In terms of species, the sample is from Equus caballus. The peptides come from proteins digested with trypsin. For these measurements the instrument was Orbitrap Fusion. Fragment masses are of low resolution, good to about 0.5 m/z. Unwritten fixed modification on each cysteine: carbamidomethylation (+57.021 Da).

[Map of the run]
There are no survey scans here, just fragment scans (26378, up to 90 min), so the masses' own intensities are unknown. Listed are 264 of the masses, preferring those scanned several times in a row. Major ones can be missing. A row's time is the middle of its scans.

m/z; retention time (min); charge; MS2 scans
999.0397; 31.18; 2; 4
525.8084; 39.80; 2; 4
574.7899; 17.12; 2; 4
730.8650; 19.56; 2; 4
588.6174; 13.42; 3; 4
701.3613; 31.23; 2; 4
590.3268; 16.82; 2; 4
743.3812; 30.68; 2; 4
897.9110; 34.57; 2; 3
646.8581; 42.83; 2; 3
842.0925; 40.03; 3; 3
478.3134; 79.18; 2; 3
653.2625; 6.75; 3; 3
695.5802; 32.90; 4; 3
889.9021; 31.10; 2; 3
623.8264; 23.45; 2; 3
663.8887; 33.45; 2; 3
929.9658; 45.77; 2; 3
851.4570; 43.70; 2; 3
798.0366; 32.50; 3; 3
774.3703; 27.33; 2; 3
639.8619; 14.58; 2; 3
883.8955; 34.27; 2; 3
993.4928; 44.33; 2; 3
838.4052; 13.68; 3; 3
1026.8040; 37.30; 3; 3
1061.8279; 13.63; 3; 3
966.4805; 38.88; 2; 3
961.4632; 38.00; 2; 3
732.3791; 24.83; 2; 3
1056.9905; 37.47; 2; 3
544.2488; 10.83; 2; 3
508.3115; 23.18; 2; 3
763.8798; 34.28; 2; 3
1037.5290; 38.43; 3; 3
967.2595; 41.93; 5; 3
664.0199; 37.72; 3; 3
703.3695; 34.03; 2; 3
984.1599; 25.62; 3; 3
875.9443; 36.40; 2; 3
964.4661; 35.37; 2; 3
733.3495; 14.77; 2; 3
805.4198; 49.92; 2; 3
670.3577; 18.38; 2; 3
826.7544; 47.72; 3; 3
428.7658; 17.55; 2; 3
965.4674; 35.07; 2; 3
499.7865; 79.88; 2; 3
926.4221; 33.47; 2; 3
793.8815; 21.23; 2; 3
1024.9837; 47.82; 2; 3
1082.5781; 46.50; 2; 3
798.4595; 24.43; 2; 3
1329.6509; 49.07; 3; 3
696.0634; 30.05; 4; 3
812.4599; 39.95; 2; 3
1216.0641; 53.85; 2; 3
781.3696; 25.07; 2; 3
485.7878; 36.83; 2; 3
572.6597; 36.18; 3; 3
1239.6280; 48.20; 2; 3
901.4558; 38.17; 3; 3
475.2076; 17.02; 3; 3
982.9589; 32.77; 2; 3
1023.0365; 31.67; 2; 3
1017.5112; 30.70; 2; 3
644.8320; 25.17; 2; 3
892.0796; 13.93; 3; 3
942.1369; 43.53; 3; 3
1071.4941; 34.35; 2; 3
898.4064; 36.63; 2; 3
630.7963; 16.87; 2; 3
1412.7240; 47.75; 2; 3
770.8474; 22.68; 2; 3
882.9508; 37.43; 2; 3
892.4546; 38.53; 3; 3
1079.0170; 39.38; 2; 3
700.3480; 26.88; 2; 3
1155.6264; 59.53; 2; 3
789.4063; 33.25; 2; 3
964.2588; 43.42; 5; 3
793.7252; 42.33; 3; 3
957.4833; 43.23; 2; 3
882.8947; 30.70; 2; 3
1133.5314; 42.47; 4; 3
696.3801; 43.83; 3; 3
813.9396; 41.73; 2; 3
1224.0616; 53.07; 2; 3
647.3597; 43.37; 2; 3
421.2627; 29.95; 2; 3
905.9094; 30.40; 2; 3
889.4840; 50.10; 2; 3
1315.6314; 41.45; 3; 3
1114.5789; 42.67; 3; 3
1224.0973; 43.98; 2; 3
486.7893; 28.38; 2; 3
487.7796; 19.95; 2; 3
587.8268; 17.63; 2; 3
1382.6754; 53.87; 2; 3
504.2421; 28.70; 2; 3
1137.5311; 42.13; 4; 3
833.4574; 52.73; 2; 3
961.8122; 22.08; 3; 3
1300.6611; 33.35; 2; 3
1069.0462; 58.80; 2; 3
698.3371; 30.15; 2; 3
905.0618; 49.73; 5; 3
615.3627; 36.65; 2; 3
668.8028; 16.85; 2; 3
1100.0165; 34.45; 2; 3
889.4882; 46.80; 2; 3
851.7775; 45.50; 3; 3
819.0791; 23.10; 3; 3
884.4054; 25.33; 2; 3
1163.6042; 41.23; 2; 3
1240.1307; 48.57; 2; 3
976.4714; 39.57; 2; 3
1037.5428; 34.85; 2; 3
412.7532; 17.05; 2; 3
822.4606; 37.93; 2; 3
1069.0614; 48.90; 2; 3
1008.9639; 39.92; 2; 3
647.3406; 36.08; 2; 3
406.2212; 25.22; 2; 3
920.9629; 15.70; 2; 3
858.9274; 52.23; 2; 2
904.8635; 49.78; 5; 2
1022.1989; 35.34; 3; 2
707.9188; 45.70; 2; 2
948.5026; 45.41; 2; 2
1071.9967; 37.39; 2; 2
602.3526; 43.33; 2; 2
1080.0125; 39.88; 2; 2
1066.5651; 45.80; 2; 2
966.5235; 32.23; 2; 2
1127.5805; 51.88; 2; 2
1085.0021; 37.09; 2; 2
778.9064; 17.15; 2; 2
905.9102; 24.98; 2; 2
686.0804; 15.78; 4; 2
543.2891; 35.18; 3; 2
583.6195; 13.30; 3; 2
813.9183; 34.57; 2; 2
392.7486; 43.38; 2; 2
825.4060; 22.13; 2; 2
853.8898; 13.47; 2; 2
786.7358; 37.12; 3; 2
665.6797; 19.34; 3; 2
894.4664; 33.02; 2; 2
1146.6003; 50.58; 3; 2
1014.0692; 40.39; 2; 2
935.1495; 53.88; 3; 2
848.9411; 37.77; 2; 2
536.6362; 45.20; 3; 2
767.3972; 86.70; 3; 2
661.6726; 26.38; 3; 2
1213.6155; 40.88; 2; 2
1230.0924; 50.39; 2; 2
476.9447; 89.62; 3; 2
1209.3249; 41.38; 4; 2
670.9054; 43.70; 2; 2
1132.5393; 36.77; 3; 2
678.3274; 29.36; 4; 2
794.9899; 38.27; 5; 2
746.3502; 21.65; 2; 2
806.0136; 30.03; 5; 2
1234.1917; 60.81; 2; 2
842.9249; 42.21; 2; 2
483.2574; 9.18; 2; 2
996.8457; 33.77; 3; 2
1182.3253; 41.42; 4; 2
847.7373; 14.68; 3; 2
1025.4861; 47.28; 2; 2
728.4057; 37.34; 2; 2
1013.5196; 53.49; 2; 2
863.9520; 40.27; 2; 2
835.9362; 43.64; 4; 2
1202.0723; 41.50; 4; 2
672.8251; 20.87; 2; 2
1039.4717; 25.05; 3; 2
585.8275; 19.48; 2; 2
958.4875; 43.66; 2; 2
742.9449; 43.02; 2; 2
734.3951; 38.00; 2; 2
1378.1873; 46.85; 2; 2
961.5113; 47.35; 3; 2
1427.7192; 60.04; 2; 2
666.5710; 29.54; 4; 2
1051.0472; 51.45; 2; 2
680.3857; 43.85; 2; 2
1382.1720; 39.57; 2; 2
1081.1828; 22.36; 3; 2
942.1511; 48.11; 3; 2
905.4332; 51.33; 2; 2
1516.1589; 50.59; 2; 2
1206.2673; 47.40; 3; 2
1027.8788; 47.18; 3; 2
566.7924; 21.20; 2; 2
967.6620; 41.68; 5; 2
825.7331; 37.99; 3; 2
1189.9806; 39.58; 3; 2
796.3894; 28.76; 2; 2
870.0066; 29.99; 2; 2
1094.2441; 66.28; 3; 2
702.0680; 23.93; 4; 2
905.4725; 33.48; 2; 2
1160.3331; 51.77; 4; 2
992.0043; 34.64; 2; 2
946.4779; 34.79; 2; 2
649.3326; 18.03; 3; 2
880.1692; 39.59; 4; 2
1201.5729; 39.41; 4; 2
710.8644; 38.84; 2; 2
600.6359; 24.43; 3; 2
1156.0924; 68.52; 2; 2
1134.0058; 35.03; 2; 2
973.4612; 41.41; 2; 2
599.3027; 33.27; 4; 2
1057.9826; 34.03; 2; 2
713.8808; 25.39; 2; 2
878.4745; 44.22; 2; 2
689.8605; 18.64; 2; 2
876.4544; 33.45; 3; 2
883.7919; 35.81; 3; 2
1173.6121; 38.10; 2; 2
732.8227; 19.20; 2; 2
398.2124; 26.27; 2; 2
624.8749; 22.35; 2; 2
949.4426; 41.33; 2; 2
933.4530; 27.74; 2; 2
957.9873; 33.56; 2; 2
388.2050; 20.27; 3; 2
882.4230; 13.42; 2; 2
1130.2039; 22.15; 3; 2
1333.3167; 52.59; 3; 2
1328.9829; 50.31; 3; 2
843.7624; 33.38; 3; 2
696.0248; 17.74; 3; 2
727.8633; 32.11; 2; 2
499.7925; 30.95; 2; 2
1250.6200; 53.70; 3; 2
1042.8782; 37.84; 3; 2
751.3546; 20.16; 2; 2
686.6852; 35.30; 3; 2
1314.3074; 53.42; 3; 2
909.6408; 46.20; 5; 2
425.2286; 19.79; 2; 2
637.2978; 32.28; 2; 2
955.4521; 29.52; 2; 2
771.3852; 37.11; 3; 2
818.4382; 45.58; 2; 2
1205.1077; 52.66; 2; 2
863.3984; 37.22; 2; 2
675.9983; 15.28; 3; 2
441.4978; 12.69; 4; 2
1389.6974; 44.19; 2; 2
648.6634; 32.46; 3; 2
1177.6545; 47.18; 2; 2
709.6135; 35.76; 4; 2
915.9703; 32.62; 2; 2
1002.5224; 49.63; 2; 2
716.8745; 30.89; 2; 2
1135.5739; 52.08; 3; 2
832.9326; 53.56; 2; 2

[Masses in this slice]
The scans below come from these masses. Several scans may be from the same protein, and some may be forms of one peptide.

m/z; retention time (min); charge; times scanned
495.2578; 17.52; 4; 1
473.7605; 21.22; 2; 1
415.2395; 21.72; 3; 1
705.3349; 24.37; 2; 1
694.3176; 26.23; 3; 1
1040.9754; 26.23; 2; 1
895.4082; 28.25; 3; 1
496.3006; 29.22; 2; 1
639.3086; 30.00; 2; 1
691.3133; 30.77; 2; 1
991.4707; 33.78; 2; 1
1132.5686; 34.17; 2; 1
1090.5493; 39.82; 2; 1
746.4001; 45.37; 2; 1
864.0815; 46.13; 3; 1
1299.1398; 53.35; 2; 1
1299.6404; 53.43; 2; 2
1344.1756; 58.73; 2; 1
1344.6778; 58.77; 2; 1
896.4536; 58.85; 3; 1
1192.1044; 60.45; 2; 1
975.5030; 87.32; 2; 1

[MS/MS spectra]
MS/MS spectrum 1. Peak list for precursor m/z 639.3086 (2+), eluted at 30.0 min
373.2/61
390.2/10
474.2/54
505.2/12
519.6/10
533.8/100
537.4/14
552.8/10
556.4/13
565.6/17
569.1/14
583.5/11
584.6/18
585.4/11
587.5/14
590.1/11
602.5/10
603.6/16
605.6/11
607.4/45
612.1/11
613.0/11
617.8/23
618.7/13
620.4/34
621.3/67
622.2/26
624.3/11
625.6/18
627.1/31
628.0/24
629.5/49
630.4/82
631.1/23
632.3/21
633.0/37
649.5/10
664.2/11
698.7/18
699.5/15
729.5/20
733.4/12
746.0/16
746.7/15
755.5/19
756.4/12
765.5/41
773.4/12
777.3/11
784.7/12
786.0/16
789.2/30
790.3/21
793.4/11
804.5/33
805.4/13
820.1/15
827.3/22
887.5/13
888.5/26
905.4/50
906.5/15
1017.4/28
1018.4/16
Peak labels:
y3+: 373.2
y4+: 474.2
y5+: 587.5
y6+: 773.4
y7+: 888.5
y8+: 1017.4
b3+: 390.2
b4+: 505.2
b7+: 905.4
p-H2O++: 630.4
b7+ isotope: 906.5
y8+ isotope: 1018.4
ID: M(ox)LEDWITPEK
Probability correct: 99%

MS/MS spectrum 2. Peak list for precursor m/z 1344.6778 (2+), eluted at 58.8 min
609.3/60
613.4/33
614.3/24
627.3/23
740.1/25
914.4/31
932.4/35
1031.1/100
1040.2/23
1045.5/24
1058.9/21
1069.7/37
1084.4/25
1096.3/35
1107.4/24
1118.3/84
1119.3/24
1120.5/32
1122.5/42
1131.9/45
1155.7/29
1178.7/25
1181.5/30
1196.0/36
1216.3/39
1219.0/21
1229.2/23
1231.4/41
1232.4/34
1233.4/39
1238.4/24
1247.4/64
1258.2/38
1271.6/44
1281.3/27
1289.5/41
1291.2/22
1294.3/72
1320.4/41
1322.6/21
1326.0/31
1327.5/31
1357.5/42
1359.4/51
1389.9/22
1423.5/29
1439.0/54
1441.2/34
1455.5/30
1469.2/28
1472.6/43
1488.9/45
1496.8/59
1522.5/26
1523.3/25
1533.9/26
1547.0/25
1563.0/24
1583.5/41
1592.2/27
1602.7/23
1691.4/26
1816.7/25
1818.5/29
Peak labels:
y7+: 932.4
y8+: 1118.3
y9+: 1231.4
y10+: 1359.4
y11+: 1472.6
y14+: 1816.7
y16++: 1031.1
y20++: 1238.4
b6+: 627.3
y19-H2O++: 1178.7
y20-H2O++: 1229.2
b6-H2O+: 609.3
y8+ isotope: 1119.3
y9+ isotope: 1232.4
ID: IVTIAEPFNTELQLWQM(ox)ESFFK as its M+1 isotope
Probability correct: 90%

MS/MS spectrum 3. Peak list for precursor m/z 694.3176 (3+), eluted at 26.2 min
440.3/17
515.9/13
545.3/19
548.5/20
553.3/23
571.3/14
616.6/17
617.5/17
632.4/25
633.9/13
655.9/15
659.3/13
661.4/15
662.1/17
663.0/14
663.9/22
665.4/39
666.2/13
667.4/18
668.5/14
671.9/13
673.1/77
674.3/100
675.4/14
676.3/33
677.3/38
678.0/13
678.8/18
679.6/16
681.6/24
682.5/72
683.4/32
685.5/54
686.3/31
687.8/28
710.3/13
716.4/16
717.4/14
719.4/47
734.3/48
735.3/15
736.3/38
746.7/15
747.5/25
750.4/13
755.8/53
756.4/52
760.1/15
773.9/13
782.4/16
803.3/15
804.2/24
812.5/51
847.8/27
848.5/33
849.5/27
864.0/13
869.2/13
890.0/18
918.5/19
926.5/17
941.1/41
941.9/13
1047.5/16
Peak labels:
y4+: 545.3
y5+: 632.4
y6+: 719.4
y12++: 674.3
y13++: 755.8
y14++: 812.5
y15++: 869.2
b5+: 571.3
b6+: 734.3
b16++: 890.0
b4-H2O+: 440.3
b5-H2O+: 553.3
b12-H2O++: 673.1
b6-H2O+ or b13-H2O++: 716.4
b6+ isotope: 735.3
ID: ETNLLYDPEESASSNQQR
Probability correct: 90%

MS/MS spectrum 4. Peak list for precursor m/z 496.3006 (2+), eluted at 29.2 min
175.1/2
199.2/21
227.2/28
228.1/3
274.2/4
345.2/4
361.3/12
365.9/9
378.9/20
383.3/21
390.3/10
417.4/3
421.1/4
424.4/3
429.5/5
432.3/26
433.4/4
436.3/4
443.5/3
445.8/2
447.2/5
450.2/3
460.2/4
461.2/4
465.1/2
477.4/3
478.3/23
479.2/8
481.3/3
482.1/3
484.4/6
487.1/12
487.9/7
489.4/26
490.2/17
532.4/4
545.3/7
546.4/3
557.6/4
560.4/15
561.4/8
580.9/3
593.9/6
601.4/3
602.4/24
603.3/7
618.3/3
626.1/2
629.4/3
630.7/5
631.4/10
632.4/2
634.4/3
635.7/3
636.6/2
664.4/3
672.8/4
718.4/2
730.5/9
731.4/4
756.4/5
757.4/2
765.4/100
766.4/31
Peak labels:
y1+: 175.1
y2+: 274.2
y3+: 361.3
y4+: 432.3
y5+: 545.3
y6+: 602.4
y7+: 765.4
y7++: 383.3
b2+: 227.2
b3+: 390.3
b4+: 447.2
b5+: 560.4
b6+: 631.4
b7+: 718.4
a2+: 199.2
y4+ isotope: 433.4
y5+ isotope: 546.4
b5+ isotope: 561.4
y6+ isotope: 603.3
b6+ isotope: 632.4
y7+ isotope: 766.4
ID: LLYGLASVR
Probability correct: 99%

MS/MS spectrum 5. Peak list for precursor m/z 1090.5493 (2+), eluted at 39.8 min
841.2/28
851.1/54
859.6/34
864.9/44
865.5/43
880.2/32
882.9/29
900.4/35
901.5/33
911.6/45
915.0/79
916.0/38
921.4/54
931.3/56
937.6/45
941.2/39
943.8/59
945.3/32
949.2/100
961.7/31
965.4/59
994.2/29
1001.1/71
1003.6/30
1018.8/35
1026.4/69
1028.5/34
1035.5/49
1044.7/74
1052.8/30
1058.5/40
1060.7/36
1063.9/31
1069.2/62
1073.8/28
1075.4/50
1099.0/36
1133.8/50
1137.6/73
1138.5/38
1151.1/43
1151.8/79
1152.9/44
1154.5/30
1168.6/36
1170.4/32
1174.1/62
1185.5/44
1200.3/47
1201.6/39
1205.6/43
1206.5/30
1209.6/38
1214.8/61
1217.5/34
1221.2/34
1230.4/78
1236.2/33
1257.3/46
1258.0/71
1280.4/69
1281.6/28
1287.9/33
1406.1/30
Peak labels:
y11+: 1209.6
y12+: 1280.4
b8+: 900.4
b12+: 1230.4
y12+ isotope: 1281.6
ID: LYEGPQLVADSGVIIDTSM(ox)R
Probability correct: 90%

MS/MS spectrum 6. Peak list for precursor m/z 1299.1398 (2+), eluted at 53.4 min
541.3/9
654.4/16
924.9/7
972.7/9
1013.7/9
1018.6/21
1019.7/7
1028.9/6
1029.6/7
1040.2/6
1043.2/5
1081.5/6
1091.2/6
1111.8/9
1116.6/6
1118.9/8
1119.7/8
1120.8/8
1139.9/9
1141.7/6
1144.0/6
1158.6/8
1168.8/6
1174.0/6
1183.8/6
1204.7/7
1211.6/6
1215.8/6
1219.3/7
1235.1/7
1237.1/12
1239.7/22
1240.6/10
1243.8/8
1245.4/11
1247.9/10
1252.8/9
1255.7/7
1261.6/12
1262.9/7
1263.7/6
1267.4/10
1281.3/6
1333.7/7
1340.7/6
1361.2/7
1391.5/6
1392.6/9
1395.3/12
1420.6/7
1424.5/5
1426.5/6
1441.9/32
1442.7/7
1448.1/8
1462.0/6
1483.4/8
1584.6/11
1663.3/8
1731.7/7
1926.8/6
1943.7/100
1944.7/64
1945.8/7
Peak labels:
y12+: 1426.5
y14+: 1584.6
y15+: 1731.7
y17+: 1943.7
y17++: 972.7
b5+: 541.3
b6+: 654.4
b9+: 1013.7
y17-NH3+: 1926.8
b12-NH3+: 1211.6
y17+ isotope: 1944.7
ID: LDQIAIPDFGTGAM(ox)ENWGLITYR
Probability correct: 90%

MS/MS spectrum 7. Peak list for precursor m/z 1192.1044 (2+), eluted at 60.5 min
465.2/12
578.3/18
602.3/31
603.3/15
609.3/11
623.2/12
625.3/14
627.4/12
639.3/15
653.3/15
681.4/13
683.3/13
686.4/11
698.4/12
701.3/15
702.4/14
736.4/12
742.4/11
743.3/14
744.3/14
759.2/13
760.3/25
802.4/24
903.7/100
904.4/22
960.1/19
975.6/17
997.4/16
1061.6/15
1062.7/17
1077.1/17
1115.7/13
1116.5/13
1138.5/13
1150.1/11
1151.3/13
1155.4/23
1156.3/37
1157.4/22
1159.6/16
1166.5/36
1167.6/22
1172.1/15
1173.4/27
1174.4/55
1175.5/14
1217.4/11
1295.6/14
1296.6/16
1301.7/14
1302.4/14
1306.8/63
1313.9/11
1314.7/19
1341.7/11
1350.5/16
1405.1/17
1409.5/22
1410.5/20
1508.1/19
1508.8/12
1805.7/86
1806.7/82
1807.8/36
Peak labels:
y6+: 736.4
y10+: 1166.5
y11+: 1295.6
y12+: 1409.5
y15+: 1805.7
y15++: 903.7
y16++: 960.1
y18++: 1077.1
b4+: 465.2
b5+: 578.3
b10+: 1217.4
b11+: 1314.7
b11-H2O+: 1296.6
y10+ isotope: 1167.6
y12+ isotope: 1410.5
y15+ isotope: 1806.7
ID: TEYAIPWLNEPSFVFSDVIR
Probability correct: 90%

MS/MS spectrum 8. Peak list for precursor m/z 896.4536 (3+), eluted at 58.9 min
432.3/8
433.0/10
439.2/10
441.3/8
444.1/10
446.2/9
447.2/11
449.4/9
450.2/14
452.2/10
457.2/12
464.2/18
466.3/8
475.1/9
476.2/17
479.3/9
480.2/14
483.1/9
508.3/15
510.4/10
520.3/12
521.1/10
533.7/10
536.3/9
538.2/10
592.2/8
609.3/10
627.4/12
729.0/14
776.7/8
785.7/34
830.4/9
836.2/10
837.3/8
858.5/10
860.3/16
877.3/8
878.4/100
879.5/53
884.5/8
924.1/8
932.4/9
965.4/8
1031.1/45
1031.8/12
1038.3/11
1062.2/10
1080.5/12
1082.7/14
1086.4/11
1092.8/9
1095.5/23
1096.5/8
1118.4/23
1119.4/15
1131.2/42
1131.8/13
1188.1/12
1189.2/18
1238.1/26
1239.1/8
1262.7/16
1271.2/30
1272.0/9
Peak labels:
y3+: 441.3
y7+: 932.4
y8+: 1118.4
y16++: 1031.1
y17++: 1095.5
y18++: 1131.2
y20++: 1238.1
b6+: 627.4
b13++: 729.0
b14++: 785.7
b15++: 878.4
b18++: 1080.5
b21++: 1271.2
b6-H2O+: 609.3
b14-H2O++: 776.7
y8+ isotope: 1119.4
ID: IVTIAEPFNTELQLWQM(ox)ESFFK
Probability correct: 90%

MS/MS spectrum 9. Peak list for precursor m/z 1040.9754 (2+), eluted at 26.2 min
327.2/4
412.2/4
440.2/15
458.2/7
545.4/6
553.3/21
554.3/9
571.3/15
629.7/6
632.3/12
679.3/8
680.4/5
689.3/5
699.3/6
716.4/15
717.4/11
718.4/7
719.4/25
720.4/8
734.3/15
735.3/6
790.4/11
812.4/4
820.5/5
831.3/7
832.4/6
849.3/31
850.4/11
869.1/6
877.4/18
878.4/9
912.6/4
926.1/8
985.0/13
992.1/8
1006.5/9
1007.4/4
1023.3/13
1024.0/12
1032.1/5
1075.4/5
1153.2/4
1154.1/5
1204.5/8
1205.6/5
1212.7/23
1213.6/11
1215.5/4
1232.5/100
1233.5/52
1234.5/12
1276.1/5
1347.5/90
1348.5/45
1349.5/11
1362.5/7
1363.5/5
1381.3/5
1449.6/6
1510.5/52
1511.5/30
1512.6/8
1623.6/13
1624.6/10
Same neutral mass as scan 3, in a different charge state and at about the same time. The peaks in common include scan 3's b5+, b6+, y4+, y5+, y6+, y14++ and y15++.
Peak labels:
y4+: 545.4
y5+: 632.3
y6+: 719.4
y7+: 790.4
y8+: 877.4
y9+: 1006.5
y11+: 1232.5
y12+: 1347.5
y13+: 1510.5
y14+: 1623.6
y14++: 812.4
y15++: 869.1
y16++: 926.1
b4+: 458.2
b5+: 571.3
b6+: 734.3
b7+: 849.3
b9+: 1075.4
b10+: 1204.5
b12+: 1362.5
b13+: 1449.6
y11-NH3+: 1215.5
b3-H2O+: 327.2
b4-H2O+: 440.2
b5-H2O+: 553.3
b6-H2O+: 716.4
b7-H2O+: 831.3
p-H2O++: 1032.1
y6+ isotope: 720.4
b6+ isotope: 735.3
b7+ isotope: 850.4
y8+ isotope: 878.4
y9+ isotope: 1007.4
b10+ isotope: 1205.6
y11+ isotope: 1233.5
y12+ isotope: 1348.5
b12+ isotope: 1363.5
y13+ isotope: 1511.5
y14+ isotope: 1624.6
ID: ETNLLYDPEESASSNQQR
Probability correct: 99%

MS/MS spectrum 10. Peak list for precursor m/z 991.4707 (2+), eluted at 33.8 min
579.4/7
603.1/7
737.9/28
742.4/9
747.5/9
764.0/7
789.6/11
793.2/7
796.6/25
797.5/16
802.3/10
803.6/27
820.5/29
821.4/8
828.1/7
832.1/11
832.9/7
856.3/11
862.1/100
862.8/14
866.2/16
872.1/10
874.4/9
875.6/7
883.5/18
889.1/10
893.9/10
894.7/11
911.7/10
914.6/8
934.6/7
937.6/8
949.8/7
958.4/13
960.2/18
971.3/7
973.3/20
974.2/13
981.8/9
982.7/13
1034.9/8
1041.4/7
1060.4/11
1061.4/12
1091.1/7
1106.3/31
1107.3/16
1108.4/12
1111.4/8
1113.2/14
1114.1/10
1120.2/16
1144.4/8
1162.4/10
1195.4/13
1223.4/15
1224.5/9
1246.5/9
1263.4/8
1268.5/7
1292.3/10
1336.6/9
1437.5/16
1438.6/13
Peak labels:
y5+: 579.4
y8+: 820.5
y9+: 934.6
y12+: 1223.4
y13+: 1336.6
y14+: 1437.5
y17++: 832.9
y18++: 883.5
b9+: 874.4
b12+: 1162.4
y8-H2O+: 802.3
b9-H2O+: 856.3
b12-H2O+: 1144.4
p-H2O++: 982.7
y8+ isotope: 821.4
y12+ isotope: 1224.5
y14+ isotope: 1438.6
ID: SETGGITLDSSNPSGN(deam)GFLK
Probability correct: 80%

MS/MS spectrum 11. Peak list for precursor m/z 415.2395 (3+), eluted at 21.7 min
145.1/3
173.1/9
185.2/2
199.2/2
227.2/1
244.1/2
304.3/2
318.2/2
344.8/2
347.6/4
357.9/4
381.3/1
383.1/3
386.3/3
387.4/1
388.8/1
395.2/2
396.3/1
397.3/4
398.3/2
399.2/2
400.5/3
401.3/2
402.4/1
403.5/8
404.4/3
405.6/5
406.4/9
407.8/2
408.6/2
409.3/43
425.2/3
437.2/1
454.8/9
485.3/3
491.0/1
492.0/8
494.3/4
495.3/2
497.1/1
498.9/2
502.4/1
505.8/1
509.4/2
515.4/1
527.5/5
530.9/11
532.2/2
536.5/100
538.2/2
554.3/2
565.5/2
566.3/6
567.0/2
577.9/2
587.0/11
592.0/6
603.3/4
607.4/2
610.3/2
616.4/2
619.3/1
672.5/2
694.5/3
Peak labels:
y2+: 244.1
y4+: 494.3
y6+: 694.5
y6++: 347.6
y8++: 454.8
y9++: 536.5
y10++: 587.0
b2+: 173.1
b3-H2O+: 318.2
b9-H2O++: 492.0
a2+: 145.1
p-H2O+++: 409.3
y4+ isotope: 495.3
ID: ATYTISIIHPK
Probability correct: 99%

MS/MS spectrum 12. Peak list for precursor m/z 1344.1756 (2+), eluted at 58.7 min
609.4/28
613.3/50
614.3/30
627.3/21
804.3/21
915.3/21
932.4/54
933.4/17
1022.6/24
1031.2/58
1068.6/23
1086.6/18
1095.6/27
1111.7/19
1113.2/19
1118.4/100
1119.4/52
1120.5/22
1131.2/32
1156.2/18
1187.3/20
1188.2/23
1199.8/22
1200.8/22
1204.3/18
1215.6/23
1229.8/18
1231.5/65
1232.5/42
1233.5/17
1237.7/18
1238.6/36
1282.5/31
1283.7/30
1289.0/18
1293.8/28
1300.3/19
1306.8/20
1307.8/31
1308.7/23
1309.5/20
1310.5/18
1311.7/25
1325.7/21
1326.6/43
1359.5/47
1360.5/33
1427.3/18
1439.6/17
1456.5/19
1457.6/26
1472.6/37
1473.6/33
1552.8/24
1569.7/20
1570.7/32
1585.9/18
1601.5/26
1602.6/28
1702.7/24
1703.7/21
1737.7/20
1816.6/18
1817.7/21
Same neutral mass as scan 8, in a different charge state and at about the same time. The peaks in common include scan 8's b6+, y7+, y8+, y16++, y17++ and y18++.
Peak labels:
y6+: 804.3
y7+: 932.4
y8+: 1118.4
y9+: 1231.5
y10+: 1359.5
y11+: 1472.6
y12+: 1601.5
y13+: 1702.7
y14+: 1816.6
y16++: 1031.2
y17++: 1095.6
y18++: 1131.2
b6+: 627.3
b10+: 1086.6
b11+: 1215.6
b14+: 1569.7
y7-NH3+: 915.3
b6-H2O+: 609.4
b10-H2O+: 1068.6
b13-NH3+: 1439.6
b14-NH3+: 1552.8
y7+ isotope: 933.4
y8+ isotope: 1119.4
y9+ isotope: 1232.5
y10+ isotope: 1360.5
y11+ isotope: 1473.6
y12+ isotope: 1602.6
y13+ isotope: 1703.7
y14+ isotope: 1817.7
ID: IVTIAEPFNTELQLWQM(ox)ESFFK
Probability correct: 99%

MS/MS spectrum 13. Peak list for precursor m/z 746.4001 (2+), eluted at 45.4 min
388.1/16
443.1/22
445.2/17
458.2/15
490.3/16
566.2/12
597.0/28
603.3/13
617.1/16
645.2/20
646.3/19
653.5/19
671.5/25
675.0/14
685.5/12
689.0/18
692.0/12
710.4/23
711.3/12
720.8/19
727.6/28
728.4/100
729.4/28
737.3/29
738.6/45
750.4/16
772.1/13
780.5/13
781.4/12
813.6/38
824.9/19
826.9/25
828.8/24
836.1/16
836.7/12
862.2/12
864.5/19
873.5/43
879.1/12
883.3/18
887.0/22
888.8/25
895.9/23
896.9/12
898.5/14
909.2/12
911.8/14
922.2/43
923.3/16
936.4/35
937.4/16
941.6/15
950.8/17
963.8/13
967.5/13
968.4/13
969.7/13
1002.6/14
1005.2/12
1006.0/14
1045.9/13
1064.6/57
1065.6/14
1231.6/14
Peak labels:
y4+: 490.3
y5+: 603.3
y6+: 750.4
y7+: 936.4
y8+: 1064.6
y9++: 597.0
y10++: 653.5
y11++: 689.0
b8+: 1002.6
p-H2O++: 737.3
y7+ isotope: 937.4
y8+ isotope: 1065.6
ID: DAIKQWFLDLSR
Probability correct: 95%

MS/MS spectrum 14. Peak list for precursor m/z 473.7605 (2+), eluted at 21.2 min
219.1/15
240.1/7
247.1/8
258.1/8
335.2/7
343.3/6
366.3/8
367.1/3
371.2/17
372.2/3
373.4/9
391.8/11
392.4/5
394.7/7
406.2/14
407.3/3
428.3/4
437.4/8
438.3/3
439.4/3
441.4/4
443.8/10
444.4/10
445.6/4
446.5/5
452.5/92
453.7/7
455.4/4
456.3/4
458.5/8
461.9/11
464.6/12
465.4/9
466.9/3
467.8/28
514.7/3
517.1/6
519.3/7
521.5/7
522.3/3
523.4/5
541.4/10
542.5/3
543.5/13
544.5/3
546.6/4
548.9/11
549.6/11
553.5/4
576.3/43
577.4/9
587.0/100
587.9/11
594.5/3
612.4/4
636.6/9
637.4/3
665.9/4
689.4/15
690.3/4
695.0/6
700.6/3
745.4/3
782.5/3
Peak labels:
y2+: 335.2
y3+: 406.2
y4+: 519.3
y5+: 576.3
y6+: 689.4
b3+: 258.1
b4+: 371.2
b5+: 428.3
b6+: 541.4
b7+: 612.4
b3-H2O+: 240.1
b6-H2O+: 523.4
b7-H2O+: 594.5
a4+: 343.3
p-H2O++: 464.6
b4+ isotope: 372.2
y3+ isotope: 407.3
b6+ isotope: 542.5
y5+ isotope: 577.4
y6+ isotope: 690.3
ID: ASVLGLACR
Probability correct: 99%

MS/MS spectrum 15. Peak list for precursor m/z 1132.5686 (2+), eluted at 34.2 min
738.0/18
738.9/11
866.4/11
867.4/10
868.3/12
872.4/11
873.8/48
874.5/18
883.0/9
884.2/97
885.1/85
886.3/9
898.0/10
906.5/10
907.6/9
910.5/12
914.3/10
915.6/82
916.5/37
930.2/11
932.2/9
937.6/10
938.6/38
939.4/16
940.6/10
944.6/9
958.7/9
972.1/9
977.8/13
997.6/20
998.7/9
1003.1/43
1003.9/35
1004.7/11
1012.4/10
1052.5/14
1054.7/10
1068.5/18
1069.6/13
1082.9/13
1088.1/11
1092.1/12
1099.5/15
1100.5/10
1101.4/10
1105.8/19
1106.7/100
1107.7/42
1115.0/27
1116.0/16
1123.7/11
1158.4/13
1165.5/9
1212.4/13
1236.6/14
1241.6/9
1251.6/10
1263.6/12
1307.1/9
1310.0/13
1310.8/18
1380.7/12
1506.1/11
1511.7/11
Peak labels:
y8+: 866.4
y10+: 1052.5
y11+: 1165.5
y12+: 1236.6
y14++: 738.0
y18++: 997.6
b10+: 1099.5
b11+: 1212.4
b14+: 1511.7
b17++: 938.6
b8-NH3+: 874.5
b13-H2O+: 1380.7
p-H2O++: 1123.7
b10+ isotope: 1100.5
ID: GNVLYENTHALSVLSNYGANK
Probability correct: 90%

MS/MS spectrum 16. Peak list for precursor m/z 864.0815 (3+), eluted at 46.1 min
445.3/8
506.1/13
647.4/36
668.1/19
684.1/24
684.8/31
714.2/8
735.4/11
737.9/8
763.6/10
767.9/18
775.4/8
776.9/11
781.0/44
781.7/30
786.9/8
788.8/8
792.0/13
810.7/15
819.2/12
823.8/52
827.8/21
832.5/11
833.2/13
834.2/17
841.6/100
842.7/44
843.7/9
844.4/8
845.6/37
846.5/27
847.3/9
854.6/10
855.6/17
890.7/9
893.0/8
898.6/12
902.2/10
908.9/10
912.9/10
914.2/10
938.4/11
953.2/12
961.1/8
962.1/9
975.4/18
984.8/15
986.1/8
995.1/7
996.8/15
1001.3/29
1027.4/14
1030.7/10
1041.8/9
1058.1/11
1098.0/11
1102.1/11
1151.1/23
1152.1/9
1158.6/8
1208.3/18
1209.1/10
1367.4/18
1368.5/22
Peak labels: none made
ID: none found

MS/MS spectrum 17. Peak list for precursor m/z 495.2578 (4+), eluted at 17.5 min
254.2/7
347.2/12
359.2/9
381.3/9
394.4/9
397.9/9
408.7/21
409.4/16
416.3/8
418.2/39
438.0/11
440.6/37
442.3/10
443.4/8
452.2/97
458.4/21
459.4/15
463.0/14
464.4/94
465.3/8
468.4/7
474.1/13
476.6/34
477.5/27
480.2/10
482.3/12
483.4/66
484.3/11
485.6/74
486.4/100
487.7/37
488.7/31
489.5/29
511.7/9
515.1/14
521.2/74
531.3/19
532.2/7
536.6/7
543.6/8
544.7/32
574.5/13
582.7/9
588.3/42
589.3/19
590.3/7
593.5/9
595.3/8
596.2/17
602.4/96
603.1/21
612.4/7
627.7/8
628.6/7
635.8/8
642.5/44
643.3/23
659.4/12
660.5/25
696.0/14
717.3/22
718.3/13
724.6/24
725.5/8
Peak labels:
y3+: 347.2
y4+: 418.2
y5+: 531.3
y6+: 588.3
y7+: 659.4
y9++: 458.4
b12++: 660.5
b13++: 696.0
b13+++: 464.4
b14++: 724.6
b14+++: 483.4
b15+++: 521.2
b16+++: 544.7
b18+++: 602.4
y12-H2O++: 612.4
y6+ isotope: 589.3
ID: EDGKVHAVNLQQAGLADGR
Probability correct: 99%

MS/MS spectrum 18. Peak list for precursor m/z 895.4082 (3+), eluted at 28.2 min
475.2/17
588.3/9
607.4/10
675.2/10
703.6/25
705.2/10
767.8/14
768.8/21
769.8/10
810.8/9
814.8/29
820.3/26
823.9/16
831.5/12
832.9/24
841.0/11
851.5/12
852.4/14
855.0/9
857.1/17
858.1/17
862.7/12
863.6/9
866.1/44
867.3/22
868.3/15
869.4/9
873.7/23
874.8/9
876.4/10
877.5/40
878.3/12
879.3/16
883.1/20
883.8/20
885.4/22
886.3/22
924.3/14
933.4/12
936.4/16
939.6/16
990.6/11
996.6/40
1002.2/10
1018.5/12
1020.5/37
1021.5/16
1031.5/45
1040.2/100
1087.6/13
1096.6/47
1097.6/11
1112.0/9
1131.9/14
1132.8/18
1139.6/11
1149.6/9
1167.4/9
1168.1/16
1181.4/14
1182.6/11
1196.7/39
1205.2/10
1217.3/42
Peak labels:
y5+: 705.2
y6+: 820.3
y7+: 933.4
y8+: 1020.5
y9+: 1149.6
y11++: 703.6
y12++: 767.8
y14++: 866.1
y15++: 939.6
y16++: 996.6
y17++: 1040.2
y18++: 1096.6
y20++: 1196.7
b14++: 832.9
b15++: 876.4
b17++: 990.6
b19++: 1112.0
b20++: 1205.2
b4-H2O+: 475.2
b5-H2O+: 588.3
b6-H2O+: 675.2
b8-H2O+: 936.4
y8+ isotope: 1021.5
ID: EYEALSNM(ox)PVEKQESLDNEWTR
Probability correct: 99%

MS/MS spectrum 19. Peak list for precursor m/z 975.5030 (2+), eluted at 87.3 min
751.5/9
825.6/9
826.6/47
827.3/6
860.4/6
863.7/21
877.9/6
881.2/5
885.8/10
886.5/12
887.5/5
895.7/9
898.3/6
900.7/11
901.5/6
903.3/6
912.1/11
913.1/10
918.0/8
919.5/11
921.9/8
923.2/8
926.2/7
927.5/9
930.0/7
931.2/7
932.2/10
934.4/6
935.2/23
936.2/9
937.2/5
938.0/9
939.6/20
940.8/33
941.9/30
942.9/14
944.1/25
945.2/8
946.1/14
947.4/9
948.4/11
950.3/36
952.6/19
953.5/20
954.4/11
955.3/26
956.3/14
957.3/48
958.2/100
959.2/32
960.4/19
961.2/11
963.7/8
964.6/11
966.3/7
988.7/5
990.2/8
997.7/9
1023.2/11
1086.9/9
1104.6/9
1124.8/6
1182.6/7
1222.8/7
Peak labels: none made
ID: unknown

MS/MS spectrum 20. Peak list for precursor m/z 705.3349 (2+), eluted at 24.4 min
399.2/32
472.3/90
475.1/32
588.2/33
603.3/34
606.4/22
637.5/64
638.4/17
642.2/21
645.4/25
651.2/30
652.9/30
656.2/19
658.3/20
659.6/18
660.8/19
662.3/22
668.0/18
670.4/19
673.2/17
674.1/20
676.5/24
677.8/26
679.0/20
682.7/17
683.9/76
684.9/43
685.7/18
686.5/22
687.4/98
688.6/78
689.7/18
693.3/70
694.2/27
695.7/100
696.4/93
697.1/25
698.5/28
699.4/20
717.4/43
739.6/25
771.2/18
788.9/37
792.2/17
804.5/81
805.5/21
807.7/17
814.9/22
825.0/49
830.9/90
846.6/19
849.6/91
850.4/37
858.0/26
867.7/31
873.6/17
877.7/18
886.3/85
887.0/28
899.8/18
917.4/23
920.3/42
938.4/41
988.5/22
Peak labels:
y4+: 472.3
y5+: 603.3
y6+: 717.4
y7+: 804.5
y8+: 917.4
y9+: 988.5
b5+: 606.4
b6+: 693.3
b8+: 938.4
p-H2O++: 696.4
b6+ isotope: 694.2
y7+ isotope: 805.5
ID: EYEALSNMPVEK
Probability correct: 99%

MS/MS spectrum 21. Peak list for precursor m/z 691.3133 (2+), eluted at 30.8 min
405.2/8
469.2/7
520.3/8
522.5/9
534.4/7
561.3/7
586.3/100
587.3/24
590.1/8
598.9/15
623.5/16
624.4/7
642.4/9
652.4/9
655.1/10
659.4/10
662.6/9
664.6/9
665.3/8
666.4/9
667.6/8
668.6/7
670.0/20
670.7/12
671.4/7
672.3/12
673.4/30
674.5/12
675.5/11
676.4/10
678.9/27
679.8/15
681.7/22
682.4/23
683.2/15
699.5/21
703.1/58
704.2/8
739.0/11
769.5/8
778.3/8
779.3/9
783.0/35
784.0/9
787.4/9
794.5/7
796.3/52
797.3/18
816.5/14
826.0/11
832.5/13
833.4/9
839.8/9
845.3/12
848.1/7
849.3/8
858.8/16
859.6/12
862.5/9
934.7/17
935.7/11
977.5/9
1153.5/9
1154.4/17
Peak labels:
y4+: 586.3
y5+: 699.5
y6+: 862.5
y7+: 977.5
b3+: 405.2
b4+: 520.3
b6+: 796.3
b6-H2O+: 778.3
b6-NH3+: 779.3
y4+ isotope: 587.3
b6+ isotope: 797.3
ID: M(ox)EQDYLPWQR
Probability correct: 90%

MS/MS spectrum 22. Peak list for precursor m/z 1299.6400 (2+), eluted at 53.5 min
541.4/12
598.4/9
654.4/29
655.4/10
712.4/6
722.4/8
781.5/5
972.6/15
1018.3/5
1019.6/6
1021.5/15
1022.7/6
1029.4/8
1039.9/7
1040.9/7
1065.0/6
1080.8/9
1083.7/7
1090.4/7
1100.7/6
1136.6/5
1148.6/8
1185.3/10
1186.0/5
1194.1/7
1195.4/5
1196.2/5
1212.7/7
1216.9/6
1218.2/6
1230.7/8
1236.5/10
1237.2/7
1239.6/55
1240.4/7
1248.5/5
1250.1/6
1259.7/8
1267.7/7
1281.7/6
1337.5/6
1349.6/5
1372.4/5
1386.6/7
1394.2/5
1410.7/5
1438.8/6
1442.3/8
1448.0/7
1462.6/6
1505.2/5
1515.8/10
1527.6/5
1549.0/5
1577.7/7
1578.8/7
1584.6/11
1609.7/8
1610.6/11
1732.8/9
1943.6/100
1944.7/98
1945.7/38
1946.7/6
Peak labels:
y6+: 722.4
y13+: 1527.6
y14+: 1584.6
y17+: 1943.6
y17++: 972.6
y18++: 1029.4
y21++: 1185.3
b5+: 541.4
b6+: 654.4
b6+ isotope: 655.4
y17+ isotope: 1944.7
ID: LDQIAIPDFGTGAM(ox)ENWGLITYR as its M+1 isotope
Probability correct: 80%

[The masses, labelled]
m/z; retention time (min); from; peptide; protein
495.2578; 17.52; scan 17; EDGKVHAVNLQQAGLADGR; THBS3
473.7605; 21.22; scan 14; ASVLGLACR; ENPEP
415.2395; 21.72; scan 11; ATYTISIIHPK; ENPEP
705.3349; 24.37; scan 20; EYEALSNMPVEK; ENPEP
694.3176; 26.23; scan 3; ETNLLYDPEESASSNQQR; ENPEP
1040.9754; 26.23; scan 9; ETNLLYDPEESASSNQQR; ENPEP
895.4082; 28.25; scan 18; EYEALSNM(ox)PVEKQESLDNEWTR; ENPEP
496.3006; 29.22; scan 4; LLYGLASVR; ENPEP
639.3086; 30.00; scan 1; M(ox)LEDWITPEK; ENPEP
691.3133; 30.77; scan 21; M(ox)EQDYLPWQR; ENPEP
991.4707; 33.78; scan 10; SETGGITLDSSNPSGN(deam)GFLK (uncertain); ENPEP, if the peptide is right
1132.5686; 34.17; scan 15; GNVLYENTHALSVLSNYGANK; EGFR
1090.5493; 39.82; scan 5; LYEGPQLVADSGVIIDTSM(ox)R; THBS3
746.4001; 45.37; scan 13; DAIKQWFLDLSR; ENPEP
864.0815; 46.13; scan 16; unknown; -
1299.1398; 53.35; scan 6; LDQIAIPDFGTGAM(ox)ENWGLITYR; ENPEP
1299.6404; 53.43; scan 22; LDQIAIPDFGTGAM(ox)ENWGLITYR as its M+1 isotope (uncertain); ENPEP, if the peptide is right
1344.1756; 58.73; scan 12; IVTIAEPFNTELQLWQM(ox)ESFFK; ENPEP
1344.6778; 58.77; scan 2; IVTIAEPFNTELQLWQM(ox)ESFFK as its M+1 isotope; ENPEP
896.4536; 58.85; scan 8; IVTIAEPFNTELQLWQM(ox)ESFFK; ENPEP
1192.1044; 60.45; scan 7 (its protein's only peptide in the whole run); TEYAIPWLNEPSFVFSDVIR; SEMA4D (rests on one peptide)
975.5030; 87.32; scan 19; unknown; -

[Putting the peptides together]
- Scans 1, 2, 3, 4, 6, 8, 9, 11, 12, 13, 14, 18, 20 and 21: 11 peptides of Aminopeptidase (ENPEP, F6XRR6). These scans cover residues 232-264, 337-377, 479-488, 676-685, 737-745, 810-818, 883-904 and 935-946 of its 948 residues. Scans 10 and 22 may belong here too.
- Scans 5 and 17: 2 peptides of Thrombospondin-3 (THBS3, A0A5F5PWI9). These scans cover residues 103-121 and 885-904 of its 947 residues.